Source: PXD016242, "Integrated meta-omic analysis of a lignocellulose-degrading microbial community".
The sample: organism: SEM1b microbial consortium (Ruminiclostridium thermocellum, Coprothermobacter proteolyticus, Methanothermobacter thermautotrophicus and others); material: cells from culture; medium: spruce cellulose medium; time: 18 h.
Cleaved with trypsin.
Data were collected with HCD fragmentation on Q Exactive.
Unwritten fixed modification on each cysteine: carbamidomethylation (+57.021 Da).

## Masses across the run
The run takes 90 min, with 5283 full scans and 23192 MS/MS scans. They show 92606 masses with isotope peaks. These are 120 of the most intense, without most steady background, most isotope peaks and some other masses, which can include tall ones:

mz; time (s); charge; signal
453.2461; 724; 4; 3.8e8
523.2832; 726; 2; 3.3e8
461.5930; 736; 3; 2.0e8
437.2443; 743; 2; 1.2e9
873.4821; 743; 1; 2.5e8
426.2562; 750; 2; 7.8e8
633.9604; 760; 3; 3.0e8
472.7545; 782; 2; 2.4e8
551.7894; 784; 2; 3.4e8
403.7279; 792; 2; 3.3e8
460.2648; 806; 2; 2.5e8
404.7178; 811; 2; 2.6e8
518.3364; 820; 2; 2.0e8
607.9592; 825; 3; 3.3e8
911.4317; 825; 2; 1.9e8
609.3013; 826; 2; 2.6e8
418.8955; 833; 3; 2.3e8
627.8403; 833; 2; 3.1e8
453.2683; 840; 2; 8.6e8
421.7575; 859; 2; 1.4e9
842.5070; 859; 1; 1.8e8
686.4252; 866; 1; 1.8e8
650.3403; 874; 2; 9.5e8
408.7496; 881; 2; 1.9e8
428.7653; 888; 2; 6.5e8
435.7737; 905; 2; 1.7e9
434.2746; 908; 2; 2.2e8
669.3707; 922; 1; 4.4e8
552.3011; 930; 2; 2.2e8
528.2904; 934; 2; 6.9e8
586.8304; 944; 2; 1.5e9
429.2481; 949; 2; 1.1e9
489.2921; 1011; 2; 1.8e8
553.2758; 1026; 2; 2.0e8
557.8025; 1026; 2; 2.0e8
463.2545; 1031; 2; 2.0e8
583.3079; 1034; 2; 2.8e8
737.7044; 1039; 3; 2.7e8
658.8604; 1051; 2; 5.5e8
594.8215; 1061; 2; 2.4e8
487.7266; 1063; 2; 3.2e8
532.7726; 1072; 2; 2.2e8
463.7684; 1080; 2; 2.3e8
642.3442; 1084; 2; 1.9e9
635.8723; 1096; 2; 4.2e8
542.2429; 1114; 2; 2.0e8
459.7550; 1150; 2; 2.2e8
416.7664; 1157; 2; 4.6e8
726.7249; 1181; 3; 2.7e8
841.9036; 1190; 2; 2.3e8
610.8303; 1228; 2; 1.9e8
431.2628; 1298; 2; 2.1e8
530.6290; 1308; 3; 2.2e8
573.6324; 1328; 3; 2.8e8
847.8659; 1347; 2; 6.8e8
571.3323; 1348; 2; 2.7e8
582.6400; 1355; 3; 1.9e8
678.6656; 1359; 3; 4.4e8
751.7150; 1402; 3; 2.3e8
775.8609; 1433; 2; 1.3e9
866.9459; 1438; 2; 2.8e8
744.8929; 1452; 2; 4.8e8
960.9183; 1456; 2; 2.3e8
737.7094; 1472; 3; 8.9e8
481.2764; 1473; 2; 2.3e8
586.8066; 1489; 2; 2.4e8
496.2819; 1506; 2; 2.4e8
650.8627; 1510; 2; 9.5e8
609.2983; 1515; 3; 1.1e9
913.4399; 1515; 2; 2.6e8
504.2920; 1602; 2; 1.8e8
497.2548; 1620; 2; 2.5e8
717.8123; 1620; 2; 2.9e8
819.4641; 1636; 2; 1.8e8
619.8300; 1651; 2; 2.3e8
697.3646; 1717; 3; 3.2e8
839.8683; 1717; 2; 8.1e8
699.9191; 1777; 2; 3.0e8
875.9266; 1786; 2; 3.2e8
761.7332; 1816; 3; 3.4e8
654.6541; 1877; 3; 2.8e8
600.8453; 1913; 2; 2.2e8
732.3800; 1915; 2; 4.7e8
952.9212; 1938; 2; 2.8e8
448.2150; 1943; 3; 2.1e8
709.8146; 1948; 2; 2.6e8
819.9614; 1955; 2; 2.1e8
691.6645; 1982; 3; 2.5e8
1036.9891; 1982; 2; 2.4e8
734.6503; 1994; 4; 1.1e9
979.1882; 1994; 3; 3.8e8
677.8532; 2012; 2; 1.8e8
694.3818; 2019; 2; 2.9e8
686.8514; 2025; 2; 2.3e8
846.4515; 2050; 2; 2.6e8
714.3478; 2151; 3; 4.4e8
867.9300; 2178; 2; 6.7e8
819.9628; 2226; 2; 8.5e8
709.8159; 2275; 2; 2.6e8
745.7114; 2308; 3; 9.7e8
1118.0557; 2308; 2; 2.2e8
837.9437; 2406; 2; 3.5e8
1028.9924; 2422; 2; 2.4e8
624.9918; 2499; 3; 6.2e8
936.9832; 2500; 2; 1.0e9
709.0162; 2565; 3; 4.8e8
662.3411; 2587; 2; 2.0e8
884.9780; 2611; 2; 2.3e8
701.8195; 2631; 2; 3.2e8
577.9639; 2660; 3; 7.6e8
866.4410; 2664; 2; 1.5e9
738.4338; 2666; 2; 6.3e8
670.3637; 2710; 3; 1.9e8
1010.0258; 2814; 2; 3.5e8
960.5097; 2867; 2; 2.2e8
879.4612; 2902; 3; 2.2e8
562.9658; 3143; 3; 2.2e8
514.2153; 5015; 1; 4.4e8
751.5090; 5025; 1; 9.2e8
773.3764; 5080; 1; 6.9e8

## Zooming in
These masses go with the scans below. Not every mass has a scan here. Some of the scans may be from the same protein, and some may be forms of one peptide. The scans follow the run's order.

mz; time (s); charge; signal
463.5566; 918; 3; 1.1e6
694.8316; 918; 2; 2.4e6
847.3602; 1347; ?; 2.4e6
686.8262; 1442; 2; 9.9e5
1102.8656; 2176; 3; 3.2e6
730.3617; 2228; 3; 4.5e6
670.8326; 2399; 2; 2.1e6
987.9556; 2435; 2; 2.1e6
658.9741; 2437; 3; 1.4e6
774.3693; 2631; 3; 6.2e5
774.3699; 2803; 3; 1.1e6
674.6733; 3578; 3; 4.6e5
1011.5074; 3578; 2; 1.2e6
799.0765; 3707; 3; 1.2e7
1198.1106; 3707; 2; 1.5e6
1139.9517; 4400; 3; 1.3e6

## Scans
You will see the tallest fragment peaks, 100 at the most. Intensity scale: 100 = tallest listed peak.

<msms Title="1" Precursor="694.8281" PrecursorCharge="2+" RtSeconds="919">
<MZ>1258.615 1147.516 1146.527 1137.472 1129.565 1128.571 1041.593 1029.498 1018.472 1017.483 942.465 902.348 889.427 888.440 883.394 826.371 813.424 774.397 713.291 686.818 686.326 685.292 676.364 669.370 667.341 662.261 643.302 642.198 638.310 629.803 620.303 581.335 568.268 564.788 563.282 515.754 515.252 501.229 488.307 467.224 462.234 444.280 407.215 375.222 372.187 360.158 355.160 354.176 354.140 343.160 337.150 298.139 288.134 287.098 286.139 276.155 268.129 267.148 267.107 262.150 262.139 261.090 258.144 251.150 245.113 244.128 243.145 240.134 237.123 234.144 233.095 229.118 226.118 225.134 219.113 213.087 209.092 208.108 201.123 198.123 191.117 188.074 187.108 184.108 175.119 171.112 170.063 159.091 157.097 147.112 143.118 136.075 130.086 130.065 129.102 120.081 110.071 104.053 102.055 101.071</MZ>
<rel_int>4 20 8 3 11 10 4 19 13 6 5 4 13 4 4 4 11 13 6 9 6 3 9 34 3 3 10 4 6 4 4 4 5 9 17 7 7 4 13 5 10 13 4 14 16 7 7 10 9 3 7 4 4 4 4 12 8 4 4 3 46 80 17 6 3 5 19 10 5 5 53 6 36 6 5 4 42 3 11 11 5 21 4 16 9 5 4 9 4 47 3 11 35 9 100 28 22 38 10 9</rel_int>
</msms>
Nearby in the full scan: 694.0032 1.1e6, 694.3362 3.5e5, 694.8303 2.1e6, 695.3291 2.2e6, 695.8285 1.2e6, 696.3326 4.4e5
ID: MEVSEHLTWEK
P(correct): 99%
Protein: Phenylalanine and histidine ammonia-lyase (COPRO5265_0906, B5Y8Z0, Coprothermobacter proteolyticus)
Peak annotations: 102.055 is immonium E; 104.053 is immonium M; 110.071 is immonium H; 129.102 is y1-H2O; 130.086 is y1-NH3; 147.112 is y1; 159.091 is immonium W; 233.095 is a2; 258.144 is y2-H2O; 261.090 is b2; 276.155 is y2; 354.140 is internal-SEH; 360.158 is b3; 407.215 is y6++; 462.234 is y3; 467.224 is internal-SEHL; 515.252 is y8++; 515.754 is y8++ M+1; 563.282 is y4; 564.788 is y9++; 620.303 is y10-H2O++; 676.364 is y5; 685.292 is a6; 713.291 is b6; 813.424 is y6; 826.371 is b7; 942.465 is y7; 1029.498 is y8; 1128.571 is y9

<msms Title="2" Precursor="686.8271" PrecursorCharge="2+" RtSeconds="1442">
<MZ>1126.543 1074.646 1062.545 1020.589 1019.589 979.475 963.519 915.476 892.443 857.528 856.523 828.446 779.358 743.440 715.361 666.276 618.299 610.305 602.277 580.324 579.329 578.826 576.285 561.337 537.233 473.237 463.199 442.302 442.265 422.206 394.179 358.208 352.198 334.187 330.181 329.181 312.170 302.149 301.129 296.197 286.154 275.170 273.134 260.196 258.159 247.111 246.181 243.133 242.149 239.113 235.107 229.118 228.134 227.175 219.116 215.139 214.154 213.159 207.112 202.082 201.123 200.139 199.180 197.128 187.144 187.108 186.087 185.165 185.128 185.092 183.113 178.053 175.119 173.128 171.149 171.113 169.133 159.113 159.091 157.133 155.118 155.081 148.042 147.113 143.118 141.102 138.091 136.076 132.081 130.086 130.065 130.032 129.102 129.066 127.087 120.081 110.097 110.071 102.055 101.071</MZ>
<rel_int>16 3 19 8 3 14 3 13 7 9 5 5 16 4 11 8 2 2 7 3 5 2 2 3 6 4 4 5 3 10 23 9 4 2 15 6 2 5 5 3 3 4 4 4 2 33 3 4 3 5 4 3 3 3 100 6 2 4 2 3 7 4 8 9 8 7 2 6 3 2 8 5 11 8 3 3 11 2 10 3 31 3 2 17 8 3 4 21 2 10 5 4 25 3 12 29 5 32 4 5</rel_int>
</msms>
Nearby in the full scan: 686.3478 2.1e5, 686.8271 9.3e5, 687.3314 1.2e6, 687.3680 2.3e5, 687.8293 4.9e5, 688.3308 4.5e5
ID: M[+15.9949]VFSILEDM[+15.9949]GAK
P(correct): 99%
Protein: 3-phosphoshikimate 1-carboxyvinyltransferase (aroA, A3DK03, Acetivibrio thermocellus)
Peak annotations: 102.055 is immonium E; 120.081 is immonium F; 129.102 is y1-H2O; 130.086 is y1-NH3; 147.113 is y1; 183.113 is b2-CH4SO; 200.139 is y2-H2O; 201.123 is y2-NH3; 219.116 is a2; 247.111 is b2; 275.170 is y3; 330.181 is b3-CH4SO; 358.208 is y4-CH4SO; 394.179 is b3; 422.206 is y4; 463.199 is b4-H2O; 473.237 is y5-CH4SO; 537.233 is y5; 576.285 is b5-H2O; 602.277 is y6-CH4SO; 666.276 is y6; 715.361 is y7-CH4SO; 779.358 is y7; 828.446 is y8-CH4SO; 892.443 is y8; 915.476 is y9-CH4SO; 979.475 is y9; 1062.545 is y10-CH4SO; 1126.543 is y10
Probably mixed in: ITHYLVELLNR, charge 2, m/z 685.89; its peaks: 175.119 is y1; 215.139 is b2; 352.198 is b3; 743.440 is y6; 856.523 is y7; 1019.589 is y8

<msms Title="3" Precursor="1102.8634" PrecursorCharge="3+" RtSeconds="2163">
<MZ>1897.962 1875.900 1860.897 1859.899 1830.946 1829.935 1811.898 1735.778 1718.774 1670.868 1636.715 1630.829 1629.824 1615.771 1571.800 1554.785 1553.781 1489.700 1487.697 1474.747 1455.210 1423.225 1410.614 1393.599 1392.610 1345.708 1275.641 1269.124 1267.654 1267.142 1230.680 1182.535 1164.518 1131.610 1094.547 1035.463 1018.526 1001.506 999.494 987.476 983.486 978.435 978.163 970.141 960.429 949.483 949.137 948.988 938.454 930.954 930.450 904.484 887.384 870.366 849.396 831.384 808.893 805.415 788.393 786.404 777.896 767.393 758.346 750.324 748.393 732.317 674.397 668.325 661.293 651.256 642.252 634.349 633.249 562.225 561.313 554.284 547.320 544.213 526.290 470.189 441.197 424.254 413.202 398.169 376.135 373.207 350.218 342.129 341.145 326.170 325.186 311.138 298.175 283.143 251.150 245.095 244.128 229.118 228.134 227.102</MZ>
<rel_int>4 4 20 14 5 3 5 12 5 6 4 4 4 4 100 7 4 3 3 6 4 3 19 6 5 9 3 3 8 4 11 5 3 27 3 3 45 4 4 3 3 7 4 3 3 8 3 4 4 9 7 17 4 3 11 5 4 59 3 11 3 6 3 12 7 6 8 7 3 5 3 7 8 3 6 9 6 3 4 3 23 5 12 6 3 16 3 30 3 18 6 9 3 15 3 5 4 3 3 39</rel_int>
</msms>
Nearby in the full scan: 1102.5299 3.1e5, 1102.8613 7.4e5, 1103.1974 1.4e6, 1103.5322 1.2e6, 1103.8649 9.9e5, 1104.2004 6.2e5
ID: EDDKYVVEGFGGNPEVPEDVINVGNSGTTLR
P(correct): 99%
Protein: 3-phosphoshikimate 1-carboxyvinyltransferase (aroA, A3DK03, Acetivibrio thermocellus)
Peak annotations: 227.102 is internal-PE; 228.134 is internal-IN; 229.118 is internal-VE; 244.128 is internal-DK; 326.170 is internal-PEV; 341.145 is internal-NPE; 342.129 is internal-PED; 373.207 is internal-GTTL; 398.169 is internal-GNPE; 441.197 is internal-VPED; 470.189 is b4-H2O; 547.320 is y5; 554.284 is internal-PEDVI; 633.249 is b5-H2O; 634.349 is y6; 651.256 is b5; 668.325 is internal-PEDVIN; 732.317 is b6-H2O; 748.393 is y7; 750.324 is b6; 777.896 is y15-NH3++; 786.404 is y15++; 788.393 is y8-NH3; 805.415 is y8; 831.384 is b7-H2O; 849.396 is b7; 904.484 is y9; 948.988 is y18++; 949.483 is y18++ M+1; 960.429 is b8-H2O; 978.435 is b8; 1001.506 is y10-NH3; 1018.526 is y10; 1035.463 is b9; 1131.610 is y11; 1164.518 is b10-H2O; 1182.535 is b10; 1230.680 is y12; 1345.708 is y13; 1392.610 is b13-H2O; 1393.599 is b13-NH3; 1410.614 is b13; 1474.747 is y14; 1553.781 is y15-H2O; 1554.785 is y15-NH3; 1571.800 is y15; 1636.715 is b15; 1670.868 is y16; 1735.778 is b16

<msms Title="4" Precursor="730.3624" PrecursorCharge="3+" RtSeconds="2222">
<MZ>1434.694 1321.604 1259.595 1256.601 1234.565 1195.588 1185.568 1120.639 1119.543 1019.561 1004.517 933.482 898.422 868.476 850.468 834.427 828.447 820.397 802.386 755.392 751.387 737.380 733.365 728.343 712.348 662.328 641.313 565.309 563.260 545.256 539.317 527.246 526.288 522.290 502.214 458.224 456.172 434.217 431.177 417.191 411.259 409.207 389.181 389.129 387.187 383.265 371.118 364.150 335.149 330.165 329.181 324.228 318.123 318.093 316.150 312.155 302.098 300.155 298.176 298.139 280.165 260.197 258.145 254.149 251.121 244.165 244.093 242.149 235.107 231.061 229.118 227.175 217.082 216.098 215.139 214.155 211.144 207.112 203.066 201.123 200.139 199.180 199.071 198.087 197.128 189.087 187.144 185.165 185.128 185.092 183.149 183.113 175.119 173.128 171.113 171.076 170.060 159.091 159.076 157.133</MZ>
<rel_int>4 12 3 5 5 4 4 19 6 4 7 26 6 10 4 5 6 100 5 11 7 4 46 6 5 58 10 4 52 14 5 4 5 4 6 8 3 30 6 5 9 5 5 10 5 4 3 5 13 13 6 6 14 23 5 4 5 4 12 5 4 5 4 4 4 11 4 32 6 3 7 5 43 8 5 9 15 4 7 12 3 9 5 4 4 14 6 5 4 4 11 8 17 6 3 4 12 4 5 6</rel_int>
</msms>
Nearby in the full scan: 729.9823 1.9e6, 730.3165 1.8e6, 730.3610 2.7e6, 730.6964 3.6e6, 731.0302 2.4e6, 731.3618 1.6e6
ID: SEIQSPLISDDALSAVEVCR
P(correct): 99%
Protein: 3-phosphoshikimate 1-carboxyvinyltransferase (aroA, A3DK03, Acetivibrio thermocellus)
Peak annotations: 157.133 is internal-AL-CO; 159.076 is internal-SA; 171.113 is internal-AV; 173.128 is internal-IS-CO; 175.119 is y1; 183.113 is internal-IS-H2O; 183.149 is internal-PL-CO; 185.092 is internal-SP; 185.128 is internal-AL; 189.087 is a2; 198.087 is internal-QS-H2O; 199.071 is b2-H2O; 199.180 is internal-LI-CO; 201.123 is internal-IS; 203.066 is internal-SD; 211.144 is internal-PL; 214.155 is internal-IQ-CO; 216.098 is internal-QS; 217.082 is b2; 227.175 is internal-LI; 229.118 is internal-VE; 231.061 is internal-DD; 242.149 is internal-IQ; 258.145 is internal-SAV; 280.165 is internal-SPL-H2O; 298.139 is internal-ISD-H2O; 298.176 is internal-SPL; 300.155 is internal-DAL; 302.098 is internal-DDA; 312.155 is b3-H2O; 316.150 is internal-ISD; 318.093 is internal-SDD; 318.123 is y2-NH3; 324.228 is internal-PLI; 329.181 is internal-IQS; 330.165 is b3; 335.149 is y2; 387.187 is internal-DALS; 389.129 is internal-SDDA; 411.259 is internal-SPLI; 417.191 is y3-NH3; 431.177 is internal-ISDD; 434.217 is y3; 458.224 is b4; 526.288 is internal-PLISD; 527.246 is b5-H2O; 545.256 is b5; 563.260 is y4; 641.313 is internal-PLISDD; 662.328 is y5; 733.365 is y6; 737.380 is b7-H2O; 755.392 is b7; 802.386 is y7-H2O; 820.397 is y7; 850.468 is b8-H2O; 868.476 is b8; 933.482 is y8; 1004.517 is y9; 1119.543 is y10; 1185.568 is b11; 1234.565 is y11; 1256.601 is b12; 1321.604 is y12; 1434.694 is y13

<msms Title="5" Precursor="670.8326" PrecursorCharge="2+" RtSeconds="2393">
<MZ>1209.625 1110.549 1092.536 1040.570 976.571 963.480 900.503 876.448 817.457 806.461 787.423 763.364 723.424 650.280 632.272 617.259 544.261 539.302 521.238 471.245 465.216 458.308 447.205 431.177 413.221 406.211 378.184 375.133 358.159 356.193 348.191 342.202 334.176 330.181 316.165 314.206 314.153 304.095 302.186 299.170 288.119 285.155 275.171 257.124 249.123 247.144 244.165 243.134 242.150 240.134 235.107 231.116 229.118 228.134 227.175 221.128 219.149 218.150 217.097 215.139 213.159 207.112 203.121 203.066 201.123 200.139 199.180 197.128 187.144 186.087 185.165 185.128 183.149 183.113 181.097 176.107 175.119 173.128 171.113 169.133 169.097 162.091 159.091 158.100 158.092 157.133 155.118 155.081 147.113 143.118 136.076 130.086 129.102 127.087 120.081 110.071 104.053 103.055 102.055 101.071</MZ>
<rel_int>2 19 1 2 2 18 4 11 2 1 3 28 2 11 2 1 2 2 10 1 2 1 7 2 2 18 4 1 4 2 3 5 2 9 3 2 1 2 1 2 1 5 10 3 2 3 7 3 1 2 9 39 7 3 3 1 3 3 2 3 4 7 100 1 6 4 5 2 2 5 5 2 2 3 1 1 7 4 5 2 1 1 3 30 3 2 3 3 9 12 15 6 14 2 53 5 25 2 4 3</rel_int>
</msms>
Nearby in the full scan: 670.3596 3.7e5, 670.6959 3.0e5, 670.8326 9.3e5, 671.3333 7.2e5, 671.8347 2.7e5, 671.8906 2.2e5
ID: MVFSILEDMGAK
P(correct): 99%
Protein: 3-phosphoshikimate 1-carboxyvinyltransferase (aroA, A3DK03, Acetivibrio thermocellus)
Peak annotations: 102.055 is immonium E; 104.053 is immonium M; 120.081 is immonium F; 129.102 is y1-H2O; 130.086 is y1-NH3; 147.113 is y1; 199.180 is internal-IL-CO; 200.139 is y2-H2O; 201.123 is y2-NH3; 203.121 is a2; 207.112 is internal-FS-CO; 215.139 is internal-LE-CO; 217.097 is internal-FS-H2O; 218.150 is y2; 219.149 is internal-VF-CO; 227.175 is internal-IL; 231.116 is b2; 235.107 is internal-FS; 243.134 is internal-LE; 247.144 is internal-VF; 275.171 is y3; 304.095 is internal-DMG; 314.206 is internal-SIL; 316.165 is internal-VFS-H2O; 330.181 is internal-FSI-H2O; 334.176 is internal-VFS; 348.191 is internal-FSI; 358.159 is internal-LED; 375.133 is internal-DMGA; 378.184 is b3; 406.211 is y4; 447.205 is b4-H2O; 465.216 is b4; 471.245 is internal-ILED; 521.238 is y5; 632.272 is y6-H2O; 650.280 is y6; 763.364 is y7; 876.448 is y8; 963.480 is y9; 1092.536 is y10-H2O; 1110.549 is y10; 1209.625 is y11

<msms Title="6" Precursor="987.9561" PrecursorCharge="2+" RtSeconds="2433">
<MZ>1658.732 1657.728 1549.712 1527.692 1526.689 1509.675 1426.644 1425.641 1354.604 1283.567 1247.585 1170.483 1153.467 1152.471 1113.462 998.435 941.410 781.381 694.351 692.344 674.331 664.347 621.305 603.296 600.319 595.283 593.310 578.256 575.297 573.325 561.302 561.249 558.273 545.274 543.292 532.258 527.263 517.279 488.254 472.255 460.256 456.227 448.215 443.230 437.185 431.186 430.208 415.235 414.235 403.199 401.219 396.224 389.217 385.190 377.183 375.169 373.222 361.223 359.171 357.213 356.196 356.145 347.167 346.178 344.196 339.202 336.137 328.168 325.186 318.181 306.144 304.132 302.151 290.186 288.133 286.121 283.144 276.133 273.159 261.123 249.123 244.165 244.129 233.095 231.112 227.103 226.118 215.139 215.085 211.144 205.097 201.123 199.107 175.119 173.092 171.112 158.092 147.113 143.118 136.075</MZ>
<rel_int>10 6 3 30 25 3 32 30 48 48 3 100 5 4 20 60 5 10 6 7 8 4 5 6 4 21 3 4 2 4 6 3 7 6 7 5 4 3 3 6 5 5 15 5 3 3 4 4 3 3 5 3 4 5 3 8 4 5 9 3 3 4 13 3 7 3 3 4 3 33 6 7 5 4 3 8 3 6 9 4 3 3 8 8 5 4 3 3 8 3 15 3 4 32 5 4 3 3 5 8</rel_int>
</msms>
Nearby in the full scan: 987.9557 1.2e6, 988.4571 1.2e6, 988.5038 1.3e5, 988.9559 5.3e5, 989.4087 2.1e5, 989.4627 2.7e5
ID: FGIMTAALGDGCSVFTGDR
P(correct): 99%
Protein: 3-phosphoshikimate 1-carboxyvinyltransferase (aroA, A3DK03, Acetivibrio thermocellus)
Peak annotations: 143.118 is internal-GI-CO; 158.092 is y1-NH3; 171.112 is internal-GI; 173.092 is internal-TA; 175.119 is y1; 205.097 is b2; 215.085 is internal-MT-H2O; 226.118 is internal-TAA-H2O; 231.112 is internal-FT-H2O; 233.095 is internal-MT; 244.129 is internal-TAA; 249.123 is internal-FT; 286.121 is internal-MTA-H2O; 288.133 is internal-FTG-H2O; 290.186 is a3; 302.151 is internal-GIM; 304.132 is internal-MTA; 306.144 is internal-FTG; 318.181 is b3; 328.168 is internal-IMT-H2O; 346.178 is internal-IMT; 347.167 is y3; 357.213 is internal-TAAL; 375.169 is internal-MTAA; 403.199 is internal-GIMT; 430.208 is y4-H2O; 431.186 is y4-NH3; 448.215 is y4; 532.258 is b5-H2O; 578.256 is y5-NH3; 593.310 is a6; 595.283 is y5; 603.296 is b6-H2O; 621.305 is b6; 664.347 is a7; 674.331 is b7-H2O; 692.344 is b7; 694.351 is y6; 781.381 is y7; 941.410 is y8; 998.435 is y9; 1113.462 is y10; 1152.471 is y11-H2O; 1153.467 is y11-NH3; 1170.483 is y11; 1283.567 is y12; 1354.604 is y13; 1425.641 is y14; 1426.644 is y14 M+1; 1509.675 is b15-H2O; 1526.689 is y15; 1527.692 is b15; 1657.728 is y16; 1658.732 is y16 M+1

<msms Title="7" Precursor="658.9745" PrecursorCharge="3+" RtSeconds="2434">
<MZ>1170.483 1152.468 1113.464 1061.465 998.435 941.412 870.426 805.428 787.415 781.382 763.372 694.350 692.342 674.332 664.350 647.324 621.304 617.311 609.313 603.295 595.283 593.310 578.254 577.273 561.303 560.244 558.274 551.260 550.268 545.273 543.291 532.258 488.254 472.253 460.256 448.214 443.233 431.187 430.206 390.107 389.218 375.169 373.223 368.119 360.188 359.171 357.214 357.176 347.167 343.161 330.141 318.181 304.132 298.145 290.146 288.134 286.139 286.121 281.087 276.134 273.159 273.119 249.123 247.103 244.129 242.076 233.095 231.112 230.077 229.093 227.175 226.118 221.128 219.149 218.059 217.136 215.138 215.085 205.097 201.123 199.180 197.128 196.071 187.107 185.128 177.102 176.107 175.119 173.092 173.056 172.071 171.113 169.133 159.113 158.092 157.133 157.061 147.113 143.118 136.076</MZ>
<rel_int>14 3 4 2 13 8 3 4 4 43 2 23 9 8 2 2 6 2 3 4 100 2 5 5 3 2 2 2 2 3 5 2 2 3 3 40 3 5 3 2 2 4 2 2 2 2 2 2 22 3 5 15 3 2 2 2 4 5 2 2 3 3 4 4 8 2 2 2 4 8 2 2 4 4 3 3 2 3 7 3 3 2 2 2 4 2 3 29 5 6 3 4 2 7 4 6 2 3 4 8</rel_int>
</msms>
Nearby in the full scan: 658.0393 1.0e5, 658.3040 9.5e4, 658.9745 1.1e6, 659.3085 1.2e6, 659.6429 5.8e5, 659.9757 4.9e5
Same neutral mass as scan 6, in a different charge state and at about the same time. Shared peaks include that scan's y4, y5, y6, y7, y8, y9, y10 and y11.
ID: FGIMTAALGDGCSVFTGDR
P(correct): 99%
Protein: 3-phosphoshikimate 1-carboxyvinyltransferase (aroA, A3DK03, Acetivibrio thermocellus)
Peak annotations: 143.118 is internal-GI-CO; 157.133 is internal-AL-CO; 158.092 is y1-NH3; 159.113 is internal-SV-CO; 171.113 is internal-GI; 173.056 is internal-GD; 173.092 is internal-TA; 175.119 is y1; 177.102 is a2; 185.128 is internal-AL; 187.107 is internal-SV; 205.097 is b2; 215.085 is internal-MT-H2O; 218.059 is internal-GC; 221.128 is internal-FT-CO; 226.118 is internal-TAA-H2O; 230.077 is internal-GDG; 231.112 is internal-FT-H2O; 233.095 is internal-MT; 244.129 is internal-TAA; 249.123 is internal-FT; 273.119 is y2-NH3; 286.121 is internal-MTA-H2O; 286.139 is internal-LGD; 290.146 is y2; 298.145 is y5++; 304.132 is internal-MTA; 318.181 is b3; 330.141 is y3-NH3; 343.161 is internal-LGDG; 347.167 is y3; 357.176 is internal-ALGD; 357.214 is internal-TAAL; 375.169 is internal-MTAA; 390.107 is internal-GDGC; 430.206 is y4-H2O; 431.187 is y4-NH3; 448.214 is y4; 532.258 is b5-H2O; 550.268 is b5; 577.273 is y5-H2O; 578.254 is y5-NH3; 593.310 is a6; 595.283 is y5; 603.295 is b6-H2O; 621.304 is b6; 664.350 is a7; 674.332 is b7-H2O; 692.342 is b7; 694.350 is y6; 763.372 is y7-H2O; 781.382 is y7; 787.415 is b8-H2O; 805.428 is b8; 941.412 is y8; 998.435 is y9; 1113.464 is y10; 1152.468 is y11-H2O; 1170.483 is y11

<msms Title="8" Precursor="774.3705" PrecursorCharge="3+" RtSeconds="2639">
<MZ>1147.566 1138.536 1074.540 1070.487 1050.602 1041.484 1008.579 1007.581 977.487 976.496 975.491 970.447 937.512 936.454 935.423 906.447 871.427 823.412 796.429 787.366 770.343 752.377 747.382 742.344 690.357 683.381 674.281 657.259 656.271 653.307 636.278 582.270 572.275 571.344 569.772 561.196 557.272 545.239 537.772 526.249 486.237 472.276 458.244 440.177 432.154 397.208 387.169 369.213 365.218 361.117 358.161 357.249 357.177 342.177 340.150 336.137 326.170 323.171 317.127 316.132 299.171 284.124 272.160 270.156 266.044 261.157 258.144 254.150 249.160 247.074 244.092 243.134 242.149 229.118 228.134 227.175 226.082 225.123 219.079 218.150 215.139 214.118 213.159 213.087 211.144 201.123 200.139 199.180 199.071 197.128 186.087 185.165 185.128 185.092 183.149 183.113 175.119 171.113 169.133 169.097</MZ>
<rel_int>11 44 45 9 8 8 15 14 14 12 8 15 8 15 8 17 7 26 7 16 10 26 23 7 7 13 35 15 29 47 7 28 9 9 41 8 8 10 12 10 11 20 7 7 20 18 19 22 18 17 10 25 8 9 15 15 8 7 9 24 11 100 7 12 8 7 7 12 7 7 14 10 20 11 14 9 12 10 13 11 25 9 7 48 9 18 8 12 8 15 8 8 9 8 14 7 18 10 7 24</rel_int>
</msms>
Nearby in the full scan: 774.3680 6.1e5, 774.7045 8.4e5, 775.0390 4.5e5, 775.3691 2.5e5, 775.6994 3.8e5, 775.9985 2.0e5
ID: EIDMNAIPDALPAM[+15.9949]AVAGCFAK
P(correct): 99%
Protein: 3-phosphoshikimate 1-carboxyvinyltransferase (aroA, A3DK03, Acetivibrio thermocellus)
Peak annotations: 183.113 is y3++; 200.139 is y2-H2O; 201.123 is y2-NH3; 215.139 is a2; 218.150 is y2; 225.123 is b2-H2O; 228.134 is internal-VAG; 242.149 is internal-AVA; 243.134 is b2; 284.124 is internal-PDA; 299.171 is internal-NAI; 316.132 is internal-PAM[+15.9949]; 317.127 is internal-MNA; 326.170 is internal-IPD; 340.150 is b3-H2O; 358.161 is b3; 361.117 is internal-DMN; 365.218 is y3; 387.169 is internal-PAM[+15.9949]A; 397.208 is internal-AIPD; 432.154 is internal-DMNA; 486.237 is internal-PAM[+15.9949]AV; 537.772 is y11-CH4SO++; 557.272 is internal-PAM[+15.9949]AVA; 569.772 is y11++; 582.270 is y5; 636.278 is y6-NH3; 653.307 is y6; 656.271 is b6-H2O; 657.259 is b6-NH3; 674.281 is b6; 752.377 is y7; 770.343 is b7-NH3; 787.366 is b7; 823.412 is y8; 906.447 is y9-CH4SO; 970.447 is y9; 977.487 is y10-CH4SO; 1041.484 is y10; 1070.487 is b10; 1074.540 is y11-CH4SO; 1138.536 is y11

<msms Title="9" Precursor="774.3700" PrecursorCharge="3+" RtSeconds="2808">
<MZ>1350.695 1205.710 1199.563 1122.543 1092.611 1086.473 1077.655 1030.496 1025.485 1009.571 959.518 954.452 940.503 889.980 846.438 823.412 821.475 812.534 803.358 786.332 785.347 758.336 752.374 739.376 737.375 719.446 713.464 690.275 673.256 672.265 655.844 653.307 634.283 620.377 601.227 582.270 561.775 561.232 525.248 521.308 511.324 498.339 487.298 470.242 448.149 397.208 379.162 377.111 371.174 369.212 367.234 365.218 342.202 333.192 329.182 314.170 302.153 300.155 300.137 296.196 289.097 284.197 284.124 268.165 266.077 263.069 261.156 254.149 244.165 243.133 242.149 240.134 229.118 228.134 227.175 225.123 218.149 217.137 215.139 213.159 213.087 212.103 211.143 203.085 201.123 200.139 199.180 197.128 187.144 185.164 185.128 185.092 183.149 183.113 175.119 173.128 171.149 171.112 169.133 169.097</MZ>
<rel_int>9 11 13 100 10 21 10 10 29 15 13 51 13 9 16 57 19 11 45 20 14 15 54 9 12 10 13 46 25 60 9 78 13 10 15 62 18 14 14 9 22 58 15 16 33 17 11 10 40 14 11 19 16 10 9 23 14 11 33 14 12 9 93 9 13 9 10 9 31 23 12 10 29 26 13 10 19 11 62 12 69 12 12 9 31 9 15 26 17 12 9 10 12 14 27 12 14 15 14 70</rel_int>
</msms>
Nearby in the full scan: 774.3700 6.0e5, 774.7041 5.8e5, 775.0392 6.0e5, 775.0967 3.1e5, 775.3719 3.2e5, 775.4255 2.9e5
Same precursor as scan 8, but 3 min later. A modification may sit on another residue here, which would move the fragments between the two sites. Recurring here: scan 8's b2, y2, y3, y3++, y5, y6, y7 and y8.
ID: EIDM[+15.9949]NAIPDALPAMAVAGCFAK
P(correct): 99%
Protein: 3-phosphoshikimate 1-carboxyvinyltransferase (aroA, A3DK03, Acetivibrio thermocellus)
Peak annotations: 169.097 is internal-PA; 171.112 is internal-AV; 183.113 is y3++; 183.149 is internal-IP-CO; 185.092 is internal-PD-CO; 185.128 is internal-AI; 200.139 is y2-H2O; 201.123 is y2-NH3; 203.085 is internal-AM; 211.143 is internal-IP; 213.087 is internal-PD; 215.139 is a2; 218.149 is y2; 225.123 is b2-H2O; 228.134 is internal-VAG; 229.118 is internal-ID; 242.149 is internal-AVA; 243.133 is b2; 263.069 is internal-DM[+15.9949]; 284.124 is internal-PDA; 289.097 is internal-AGC; 300.137 is internal-PAM; 300.155 is internal-DAL; 302.153 is internal-MAV; 365.218 is y3; 371.174 is internal-PAMA; 377.111 is internal-DM[+15.9949]N; 397.208 is internal-AIPD; 448.149 is internal-DM[+15.9949]NA; 470.242 is internal-PAMAV; 525.248 is y4; 561.775 is y11++; 582.270 is y5; 601.227 is b5-H2O; 653.307 is y6; 672.265 is b6-H2O; 690.275 is b6; 752.374 is y7; 785.347 is b7-H2O; 786.332 is b7-NH3; 803.358 is b7; 823.412 is y8; 954.452 is y9; 1025.485 is y10; 1086.473 is b10; 1122.543 is y11; 1199.563 is b11
Probably mixed in: ITVQTMEEALQQHVLIALQR, charge 3, m/z 774.43; its peaks: 175.119 is y1; 487.298 is y4; 713.464 is y6; 812.534 is y7; 1077.655 is y9; 1205.710 is y10

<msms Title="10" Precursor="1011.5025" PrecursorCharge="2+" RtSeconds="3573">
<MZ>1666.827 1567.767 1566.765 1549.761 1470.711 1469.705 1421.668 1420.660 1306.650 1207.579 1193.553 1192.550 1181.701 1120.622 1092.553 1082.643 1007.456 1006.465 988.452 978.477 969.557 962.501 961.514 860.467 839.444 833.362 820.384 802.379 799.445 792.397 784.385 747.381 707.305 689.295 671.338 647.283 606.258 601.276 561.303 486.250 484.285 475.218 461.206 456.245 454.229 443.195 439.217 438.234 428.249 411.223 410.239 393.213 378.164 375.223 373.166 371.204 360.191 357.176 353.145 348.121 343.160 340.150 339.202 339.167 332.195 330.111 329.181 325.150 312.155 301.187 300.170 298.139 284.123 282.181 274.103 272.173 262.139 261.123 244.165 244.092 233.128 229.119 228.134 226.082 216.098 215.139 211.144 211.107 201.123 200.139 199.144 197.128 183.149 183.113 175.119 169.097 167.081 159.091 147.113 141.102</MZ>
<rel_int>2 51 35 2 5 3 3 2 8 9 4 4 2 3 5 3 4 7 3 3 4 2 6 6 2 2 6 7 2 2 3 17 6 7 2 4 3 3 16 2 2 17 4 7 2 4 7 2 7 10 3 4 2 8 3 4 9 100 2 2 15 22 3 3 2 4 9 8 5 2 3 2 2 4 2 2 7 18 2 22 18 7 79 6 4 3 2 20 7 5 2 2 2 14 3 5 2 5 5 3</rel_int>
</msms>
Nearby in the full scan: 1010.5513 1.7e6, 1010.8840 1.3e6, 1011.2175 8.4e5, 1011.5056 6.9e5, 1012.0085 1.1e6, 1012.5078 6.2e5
ID: LNEVPYVDMTLWWLDK
P(correct): 99%
Protein: 3-phosphoshikimate 1-carboxyvinyltransferase (aroA, A3DK03, Acetivibrio thermocellus)
Peak annotations: 147.113 is y1; 159.091 is immonium W; 197.128 is internal-VP; 200.139 is a2; 201.123 is internal-EV-CO; 211.107 is b2-NH3; 215.139 is internal-TL; 216.098 is internal-NE-CO; 226.082 is internal-NE-H2O; 228.134 is b2; 229.119 is internal-EV; 233.128 is internal-PY-CO; 244.092 is internal-NE; 261.123 is internal-PY; 262.139 is y2; 272.173 is internal-LW-CO; 300.170 is internal-LW; 325.150 is internal-NEV-H2O; 329.181 is a3; 330.111 is internal-DMT-H2O; 339.167 is b3-H2O; 340.150 is b3-NH3; 343.160 is internal-NEV; 348.121 is internal-DMT; 357.176 is b3; 360.191 is internal-VPY; 373.166 is internal-WW; 375.223 is y3; 378.164 is internal-YVD; 428.249 is a4; 438.234 is b4-H2O; 439.217 is b4-NH3; 456.245 is b4; 461.206 is internal-DMTL; 475.218 is internal-PYVD; 486.250 is internal-LWW; 561.303 is y4; 601.276 is internal-WWLD; 606.258 is internal-PYVDM; 707.305 is internal-PYVDMT; 747.381 is y5; 860.467 is y6; 961.514 is y7; 1092.553 is y8; 1207.579 is y9; 1306.650 is y10; 1469.705 is y11; 1470.711 is y11 M+1; 1566.765 is y12; 1567.767 is y12 M+1

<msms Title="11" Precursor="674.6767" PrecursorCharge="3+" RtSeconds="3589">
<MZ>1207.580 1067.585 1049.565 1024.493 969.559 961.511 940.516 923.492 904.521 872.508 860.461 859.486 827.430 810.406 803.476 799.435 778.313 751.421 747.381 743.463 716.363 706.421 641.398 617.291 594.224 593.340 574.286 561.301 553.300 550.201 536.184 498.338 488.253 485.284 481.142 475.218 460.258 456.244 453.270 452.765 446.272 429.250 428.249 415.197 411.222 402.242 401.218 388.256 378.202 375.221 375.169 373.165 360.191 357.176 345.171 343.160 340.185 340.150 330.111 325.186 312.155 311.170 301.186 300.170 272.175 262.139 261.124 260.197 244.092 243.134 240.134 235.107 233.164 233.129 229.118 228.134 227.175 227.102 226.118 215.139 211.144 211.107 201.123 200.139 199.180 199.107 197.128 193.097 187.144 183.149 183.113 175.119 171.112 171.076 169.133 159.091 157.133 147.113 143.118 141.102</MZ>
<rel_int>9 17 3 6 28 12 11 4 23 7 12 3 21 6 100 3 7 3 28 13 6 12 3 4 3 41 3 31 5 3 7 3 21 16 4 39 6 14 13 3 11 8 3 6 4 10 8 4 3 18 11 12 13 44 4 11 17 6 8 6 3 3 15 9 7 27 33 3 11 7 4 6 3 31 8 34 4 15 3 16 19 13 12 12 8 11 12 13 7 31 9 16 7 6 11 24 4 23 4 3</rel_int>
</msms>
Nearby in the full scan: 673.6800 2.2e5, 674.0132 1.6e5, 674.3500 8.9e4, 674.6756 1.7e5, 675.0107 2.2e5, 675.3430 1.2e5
Same neutral mass as scan 10, at another charge and at about the same time. Shared peaks include scan 10's y1, y2, y3, y4, y5, y6, y7 and y9.
ID: LNEVPYVDMTLWWLDK
P(correct): 90%
Protein: 3-phosphoshikimate 1-carboxyvinyltransferase (aroA, A3DK03, Acetivibrio thermocellus)
Peak annotations: 147.113 is y1; 159.091 is immonium W; 200.139 is a2; 211.107 is b2-NH3; 228.134 is b2; 262.139 is y2; 340.150 is b3-NH3; 343.160 is internal-NEV; 357.176 is b3; 360.191 is internal-VPY; 375.221 is y3; 401.218 is internal-TLW; 415.197 is internal-WLD; 428.249 is a4; 456.244 is b4; 475.218 is internal-PYVD; 553.300 is b5; 561.301 is y4; 716.363 is b6; 747.381 is y5; 860.461 is y6; 961.511 is y7; 1207.580 is y9

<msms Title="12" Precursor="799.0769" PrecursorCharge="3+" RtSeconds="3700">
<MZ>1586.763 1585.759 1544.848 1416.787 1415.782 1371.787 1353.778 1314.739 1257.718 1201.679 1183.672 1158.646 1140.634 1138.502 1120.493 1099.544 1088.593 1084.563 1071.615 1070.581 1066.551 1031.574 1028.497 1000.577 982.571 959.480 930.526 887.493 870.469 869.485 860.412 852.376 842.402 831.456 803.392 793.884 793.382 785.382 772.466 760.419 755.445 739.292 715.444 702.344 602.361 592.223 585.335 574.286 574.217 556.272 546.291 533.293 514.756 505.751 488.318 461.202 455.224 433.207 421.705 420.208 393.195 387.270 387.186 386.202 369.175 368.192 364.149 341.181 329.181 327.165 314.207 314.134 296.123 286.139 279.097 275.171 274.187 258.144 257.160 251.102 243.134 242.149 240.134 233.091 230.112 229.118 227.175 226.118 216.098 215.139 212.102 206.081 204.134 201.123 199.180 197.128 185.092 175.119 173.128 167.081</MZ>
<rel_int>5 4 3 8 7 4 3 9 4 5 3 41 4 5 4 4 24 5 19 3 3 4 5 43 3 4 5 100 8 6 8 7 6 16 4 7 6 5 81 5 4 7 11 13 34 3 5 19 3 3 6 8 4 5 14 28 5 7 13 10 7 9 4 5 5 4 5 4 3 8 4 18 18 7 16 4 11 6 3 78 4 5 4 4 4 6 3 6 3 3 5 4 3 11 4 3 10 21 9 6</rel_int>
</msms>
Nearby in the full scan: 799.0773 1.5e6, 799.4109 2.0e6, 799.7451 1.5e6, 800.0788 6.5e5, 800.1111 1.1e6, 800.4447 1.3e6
ID: DYPSEFIQTGVSAIDGLNTLVR
P(correct): 75%
Peak annotations: 167.081 is internal-PS-H2O; 175.119 is y1; 185.092 is internal-PS; 197.128 is internal-TL-H2O; 201.123 is internal-ID-CO; 212.102 is internal-QT-H2O; 215.139 is internal-TL; 216.098 is internal-NT; 229.118 is internal-ID; 230.112 is internal-QT; 240.134 is internal-TGV-H2O; 242.149 is internal-IQ; 251.102 is a2; 257.160 is y2-NH3; 258.144 is internal-TGV; 274.187 is y2; 279.097 is b2; 286.139 is internal-IDG; 296.123 is internal-PSE-H2O; 314.134 is internal-PSE; 314.207 is internal-TLV; 329.181 is internal-LNT; 364.149 is internal-SEF; 386.202 is internal-QTGV; 387.186 is internal-SAID; 387.270 is y3; 461.202 is internal-PSEF; 488.318 is y4; 574.217 is b5-H2O; 574.286 is internal-PSEFI; 585.335 is y5-NH3; 592.223 is b5; 602.361 is y5; 702.344 is internal-PSEFIQ; 715.444 is y6; 739.292 is b6; 755.445 is y7-NH3; 772.466 is y7; 852.376 is b7; 869.485 is y8-H2O; 870.469 is y8-NH3; 887.493 is y8; 982.571 is y9-H2O; 1000.577 is y9; 1071.615 is y10; 1120.493 is b10-H2O; 1138.502 is b10; 1140.634 is y11-H2O; 1158.646 is y11; 1257.718 is y12; 1314.739 is y13; 1415.782 is y14; 1416.787 is y14 M+1

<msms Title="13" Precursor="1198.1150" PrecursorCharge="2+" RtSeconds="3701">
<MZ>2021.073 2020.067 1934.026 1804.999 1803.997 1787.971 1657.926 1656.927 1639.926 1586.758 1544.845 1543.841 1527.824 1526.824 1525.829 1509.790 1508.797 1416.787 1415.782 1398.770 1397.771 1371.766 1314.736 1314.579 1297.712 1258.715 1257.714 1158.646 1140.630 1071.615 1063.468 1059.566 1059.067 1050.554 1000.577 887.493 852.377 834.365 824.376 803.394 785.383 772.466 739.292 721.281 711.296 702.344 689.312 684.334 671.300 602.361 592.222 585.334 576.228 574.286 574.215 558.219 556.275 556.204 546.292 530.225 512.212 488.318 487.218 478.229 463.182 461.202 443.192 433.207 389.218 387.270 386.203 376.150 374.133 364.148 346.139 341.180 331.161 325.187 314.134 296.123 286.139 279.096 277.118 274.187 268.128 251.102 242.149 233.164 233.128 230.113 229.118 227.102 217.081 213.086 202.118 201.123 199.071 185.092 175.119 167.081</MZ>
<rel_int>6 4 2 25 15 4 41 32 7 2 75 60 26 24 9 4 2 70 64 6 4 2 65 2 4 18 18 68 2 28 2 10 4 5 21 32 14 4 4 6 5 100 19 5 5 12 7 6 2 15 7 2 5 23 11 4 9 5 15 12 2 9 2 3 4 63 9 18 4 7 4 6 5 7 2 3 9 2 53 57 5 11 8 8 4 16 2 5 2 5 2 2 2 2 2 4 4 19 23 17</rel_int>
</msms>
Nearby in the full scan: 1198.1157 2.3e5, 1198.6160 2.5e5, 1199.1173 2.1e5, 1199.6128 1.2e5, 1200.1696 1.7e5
ID: DYPSEFIQTGVSAIDGLNTLVR
P(correct): 75%
Peak annotations: 167.081 is internal-PS-H2O; 175.119 is y1; 185.092 is internal-PS; 199.071 is internal-SE-H2O; 201.123 is internal-ID-CO; 202.118 is internal-QT-CO; 217.081 is internal-SE; 229.118 is internal-ID; 230.113 is internal-QT; 242.149 is internal-IQ; 251.102 is a2; 274.187 is y2; 277.118 is internal-EF; 279.096 is b2; 286.139 is internal-IDG; 296.123 is internal-PSE-H2O; 314.134 is internal-PSE; 346.139 is internal-SEF-H2O; 364.148 is internal-SEF; 376.150 is b3; 386.203 is internal-QTGV; 387.270 is y3; 389.218 is internal-FIQ; 461.202 is internal-PSEF; 463.182 is b4; 488.318 is y4; 574.215 is b5-H2O; 574.286 is internal-PSEFI; 585.334 is y5-NH3; 592.222 is b5; 602.361 is y5; 702.344 is internal-PSEFIQ; 711.296 is a6; 721.281 is b6-H2O; 739.292 is b6; 772.466 is y7; 824.376 is a7; 834.365 is b7-H2O; 852.377 is b7; 887.493 is y8; 1000.577 is y9; 1050.554 is y20-NH3++; 1059.067 is y20++; 1059.566 is y20++ M+1; 1063.468 is b9-H2O; 1071.615 is y10; 1140.630 is y11-H2O; 1158.646 is y11; 1257.714 is y12; 1258.715 is y12 M+1; 1297.712 is y13-NH3; 1314.736 is y13; 1397.771 is y14-H2O; 1415.782 is y14; 1416.787 is y14 M+1; 1525.829 is y15-H2O; 1526.824 is y15-NH3; 1527.824 is y15-NH3 M+1; 1543.841 is y15; 1544.845 is y15 M+1; 1656.927 is y16; 1657.926 is y16 M+1; 1803.997 is y17; 1804.999 is y17 M+1; 2020.067 is y19; 2021.073 is y19 M+1

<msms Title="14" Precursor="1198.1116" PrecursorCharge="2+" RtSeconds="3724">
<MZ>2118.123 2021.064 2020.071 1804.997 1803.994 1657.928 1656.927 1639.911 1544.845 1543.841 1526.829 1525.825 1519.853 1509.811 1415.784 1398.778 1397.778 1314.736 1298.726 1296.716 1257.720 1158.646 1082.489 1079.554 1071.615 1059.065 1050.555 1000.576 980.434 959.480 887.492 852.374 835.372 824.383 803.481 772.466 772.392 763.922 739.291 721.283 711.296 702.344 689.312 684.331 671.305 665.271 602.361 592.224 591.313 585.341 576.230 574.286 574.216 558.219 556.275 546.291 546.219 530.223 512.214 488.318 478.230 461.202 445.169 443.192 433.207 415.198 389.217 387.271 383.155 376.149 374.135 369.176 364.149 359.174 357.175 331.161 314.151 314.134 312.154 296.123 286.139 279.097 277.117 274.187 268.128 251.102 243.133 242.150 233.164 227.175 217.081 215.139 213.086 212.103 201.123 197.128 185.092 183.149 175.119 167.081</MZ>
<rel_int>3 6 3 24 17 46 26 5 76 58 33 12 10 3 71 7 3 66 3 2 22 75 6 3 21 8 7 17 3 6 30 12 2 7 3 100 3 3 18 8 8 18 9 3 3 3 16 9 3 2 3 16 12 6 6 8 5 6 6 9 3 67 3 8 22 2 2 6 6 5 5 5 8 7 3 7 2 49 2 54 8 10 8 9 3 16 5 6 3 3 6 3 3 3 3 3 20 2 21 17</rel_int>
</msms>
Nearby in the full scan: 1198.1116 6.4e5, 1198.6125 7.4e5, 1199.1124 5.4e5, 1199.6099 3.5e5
ID: DYPSEFIQTGVSAIDGLNTLVR
P(correct): 75%
Peak annotations: 167.081 is internal-PS-H2O; 175.119 is y1; 185.092 is internal-PS; 197.128 is internal-TL-H2O; 215.139 is internal-TL; 217.081 is internal-SE; 242.150 is internal-IQ; 251.102 is a2; 274.187 is y2; 277.117 is internal-EF; 279.097 is b2; 286.139 is internal-IDG; 296.123 is internal-PSE-H2O; 314.134 is internal-PSE; 357.175 is internal-AIDG; 364.149 is internal-SEF; 376.149 is b3; 387.271 is y3; 389.217 is internal-FIQ; 445.169 is b4-H2O; 461.202 is internal-PSEF; 488.318 is y4; 574.216 is b5-H2O; 574.286 is internal-PSEFI; 592.224 is b5; 602.361 is y5; 702.344 is internal-PSEFIQ; 711.296 is a6; 721.283 is b6-H2O; 739.291 is b6; 772.466 is y7; 824.383 is a7; 852.374 is b7; 887.492 is y8; 980.434 is b8; 1000.576 is y9; 1050.555 is y20-NH3++; 1059.065 is y20++; 1071.615 is y10; 1158.646 is y11; 1257.720 is y12; 1296.716 is y13-H2O; 1314.736 is y13; 1397.778 is y14-H2O; 1415.784 is y14; 1525.825 is y15-H2O; 1543.841 is y15; 1544.845 is y15 M+1; 1639.911 is y16-NH3; 1656.927 is y16; 1657.928 is y16 M+1; 1803.994 is y17; 1804.997 is y17 M+1; 2020.071 is y19; 2021.064 is y19 M+1

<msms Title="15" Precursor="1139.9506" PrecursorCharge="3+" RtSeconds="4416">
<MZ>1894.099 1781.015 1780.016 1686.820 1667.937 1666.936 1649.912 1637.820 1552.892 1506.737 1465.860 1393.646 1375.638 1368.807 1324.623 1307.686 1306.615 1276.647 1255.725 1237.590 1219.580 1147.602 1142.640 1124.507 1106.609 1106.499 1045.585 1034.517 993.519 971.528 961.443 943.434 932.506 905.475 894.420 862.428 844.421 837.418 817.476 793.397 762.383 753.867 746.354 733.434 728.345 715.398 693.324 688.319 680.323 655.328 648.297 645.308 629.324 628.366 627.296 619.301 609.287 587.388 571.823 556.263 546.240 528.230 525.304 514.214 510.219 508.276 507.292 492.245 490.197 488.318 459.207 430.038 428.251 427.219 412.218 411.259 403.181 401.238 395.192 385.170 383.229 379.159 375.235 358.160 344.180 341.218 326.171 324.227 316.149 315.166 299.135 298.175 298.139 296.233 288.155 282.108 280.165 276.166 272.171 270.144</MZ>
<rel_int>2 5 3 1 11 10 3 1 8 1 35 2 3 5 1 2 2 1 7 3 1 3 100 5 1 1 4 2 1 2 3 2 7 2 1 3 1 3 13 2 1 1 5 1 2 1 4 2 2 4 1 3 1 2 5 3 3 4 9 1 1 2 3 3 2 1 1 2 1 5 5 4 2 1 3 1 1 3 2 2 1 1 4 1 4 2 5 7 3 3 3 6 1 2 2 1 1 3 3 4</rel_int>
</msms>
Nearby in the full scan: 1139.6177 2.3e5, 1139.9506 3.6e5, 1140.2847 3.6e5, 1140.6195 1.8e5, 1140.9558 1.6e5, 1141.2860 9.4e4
ID: TEIDSVTSQYLSSILINSPLIPLDTEVIVTR isolated at M+1
P(correct): 90%
Not ruled out: TEIDSVTSQYLSSILIN[+0.9840]SPLIPLDTEVIVTR, probability 5%
Protein: 3-phosphoshikimate 1-carboxyvinyltransferase (aroA, A3DK03, Acetivibrio thermocellus)
Peak annotations (best match): 270.144 is internal-SVT-H2O; 276.166 is y2; 280.165 is internal-SPL-H2O; 288.155 is internal-SVT; 298.139 is internal-IDS-H2O; 298.175 is internal-SPL; 299.135 is internal-NSP; 315.166 is internal-INS; 316.149 is internal-IDS; 324.227 is internal-PLI; 326.171 is b3-H2O; 341.218 is internal-LIN; 344.180 is b3; 358.160 is internal-EID; 375.235 is y3; 379.159 is internal-SQY; 401.238 is internal-LSSI; 403.181 is internal-DSVT; 411.259 is internal-SPLI; 412.218 is internal-INSP; 427.219 is internal-PLDT; 428.251 is internal-LINS; 459.207 is b4; 488.318 is y4; 492.245 is internal-SQYL; 528.230 is b5-H2O; 546.240 is b5; 556.263 is internal-PLDTE; 571.823 is y10++; 587.388 is y5; 627.296 is b6-H2O; 628.366 is y11++; 645.308 is b6; 655.328 is internal-PLDTEV; 728.345 is b7-H2O; 733.434 is y13++; 746.354 is b7; 817.476 is y7; 932.506 is y8; 943.434 is b9-H2O; 961.443 is b9; 1045.585 is y9; 1106.499 is b10-H2O; 1124.507 is b10; 1142.640 is y10; 1219.580 is b11-H2O; 1237.590 is b11; 1255.725 is y11; 1306.615 is b12-H2O; 1324.623 is b12; 1368.807 is y12; 1393.646 is b13-H2O; 1465.860 is y13; 1506.737 is b14-H2O; 1552.892 is y14; 1637.820 is b15; 1649.912 is y15-NH3; 1666.936 is y15; 1667.937 is y15 M+1; 1780.016 is y16; 1781.015 is y16 M+1

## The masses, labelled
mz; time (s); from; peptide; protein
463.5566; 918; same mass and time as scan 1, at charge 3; MEVSEHLTWEK; Phenylalanine and histidine ammonia-lyase (B5Y8Z0)
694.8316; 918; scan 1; MEVSEHLTWEK; Phenylalanine and histidine ammonia-lyase (B5Y8Z0)
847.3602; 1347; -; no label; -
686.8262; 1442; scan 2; M[+15.9949]VFSILEDM[+15.9949]GAK; aroA
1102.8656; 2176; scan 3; EDDKYVVEGFGGNPEVPEDVINVGNSGTTLR; aroA
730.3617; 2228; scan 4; SEIQSPLISDDALSAVEVCR; aroA
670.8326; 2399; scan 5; MVFSILEDMGAK; aroA
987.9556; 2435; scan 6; FGIMTAALGDGCSVFTGDR; aroA
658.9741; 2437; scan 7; FGIMTAALGDGCSVFTGDR; aroA
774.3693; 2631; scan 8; EIDMNAIPDALPAM[+15.9949]AVAGCFAK; aroA
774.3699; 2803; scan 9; EIDM[+15.9949]NAIPDALPAMAVAGCFAK; aroA
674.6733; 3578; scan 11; LNEVPYVDMTLWWLDK; aroA
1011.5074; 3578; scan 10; LNEVPYVDMTLWWLDK; aroA
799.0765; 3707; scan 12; DYPSEFIQTGVSAIDGLNTLVR (uncertain); -
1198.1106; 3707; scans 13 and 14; DYPSEFIQTGVSAIDGLNTLVR (uncertain); -
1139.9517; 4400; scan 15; TEIDSVTSQYLSSILINSPLIPLDTEVIVTR isolated at M+1; aroA

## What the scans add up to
- Scans 2, 3, 4, 5, 6, 7, 8, 9, 10, 11 and 15: 7 peptides of 3-phosphoshikimate 1-carboxyvinyltransferase (aroA, A3DK03, Acetivibrio thermocellus). These scans cover residues 37-56, 65-114, 157-203, 267-278 and 297-318 of its 423 residues.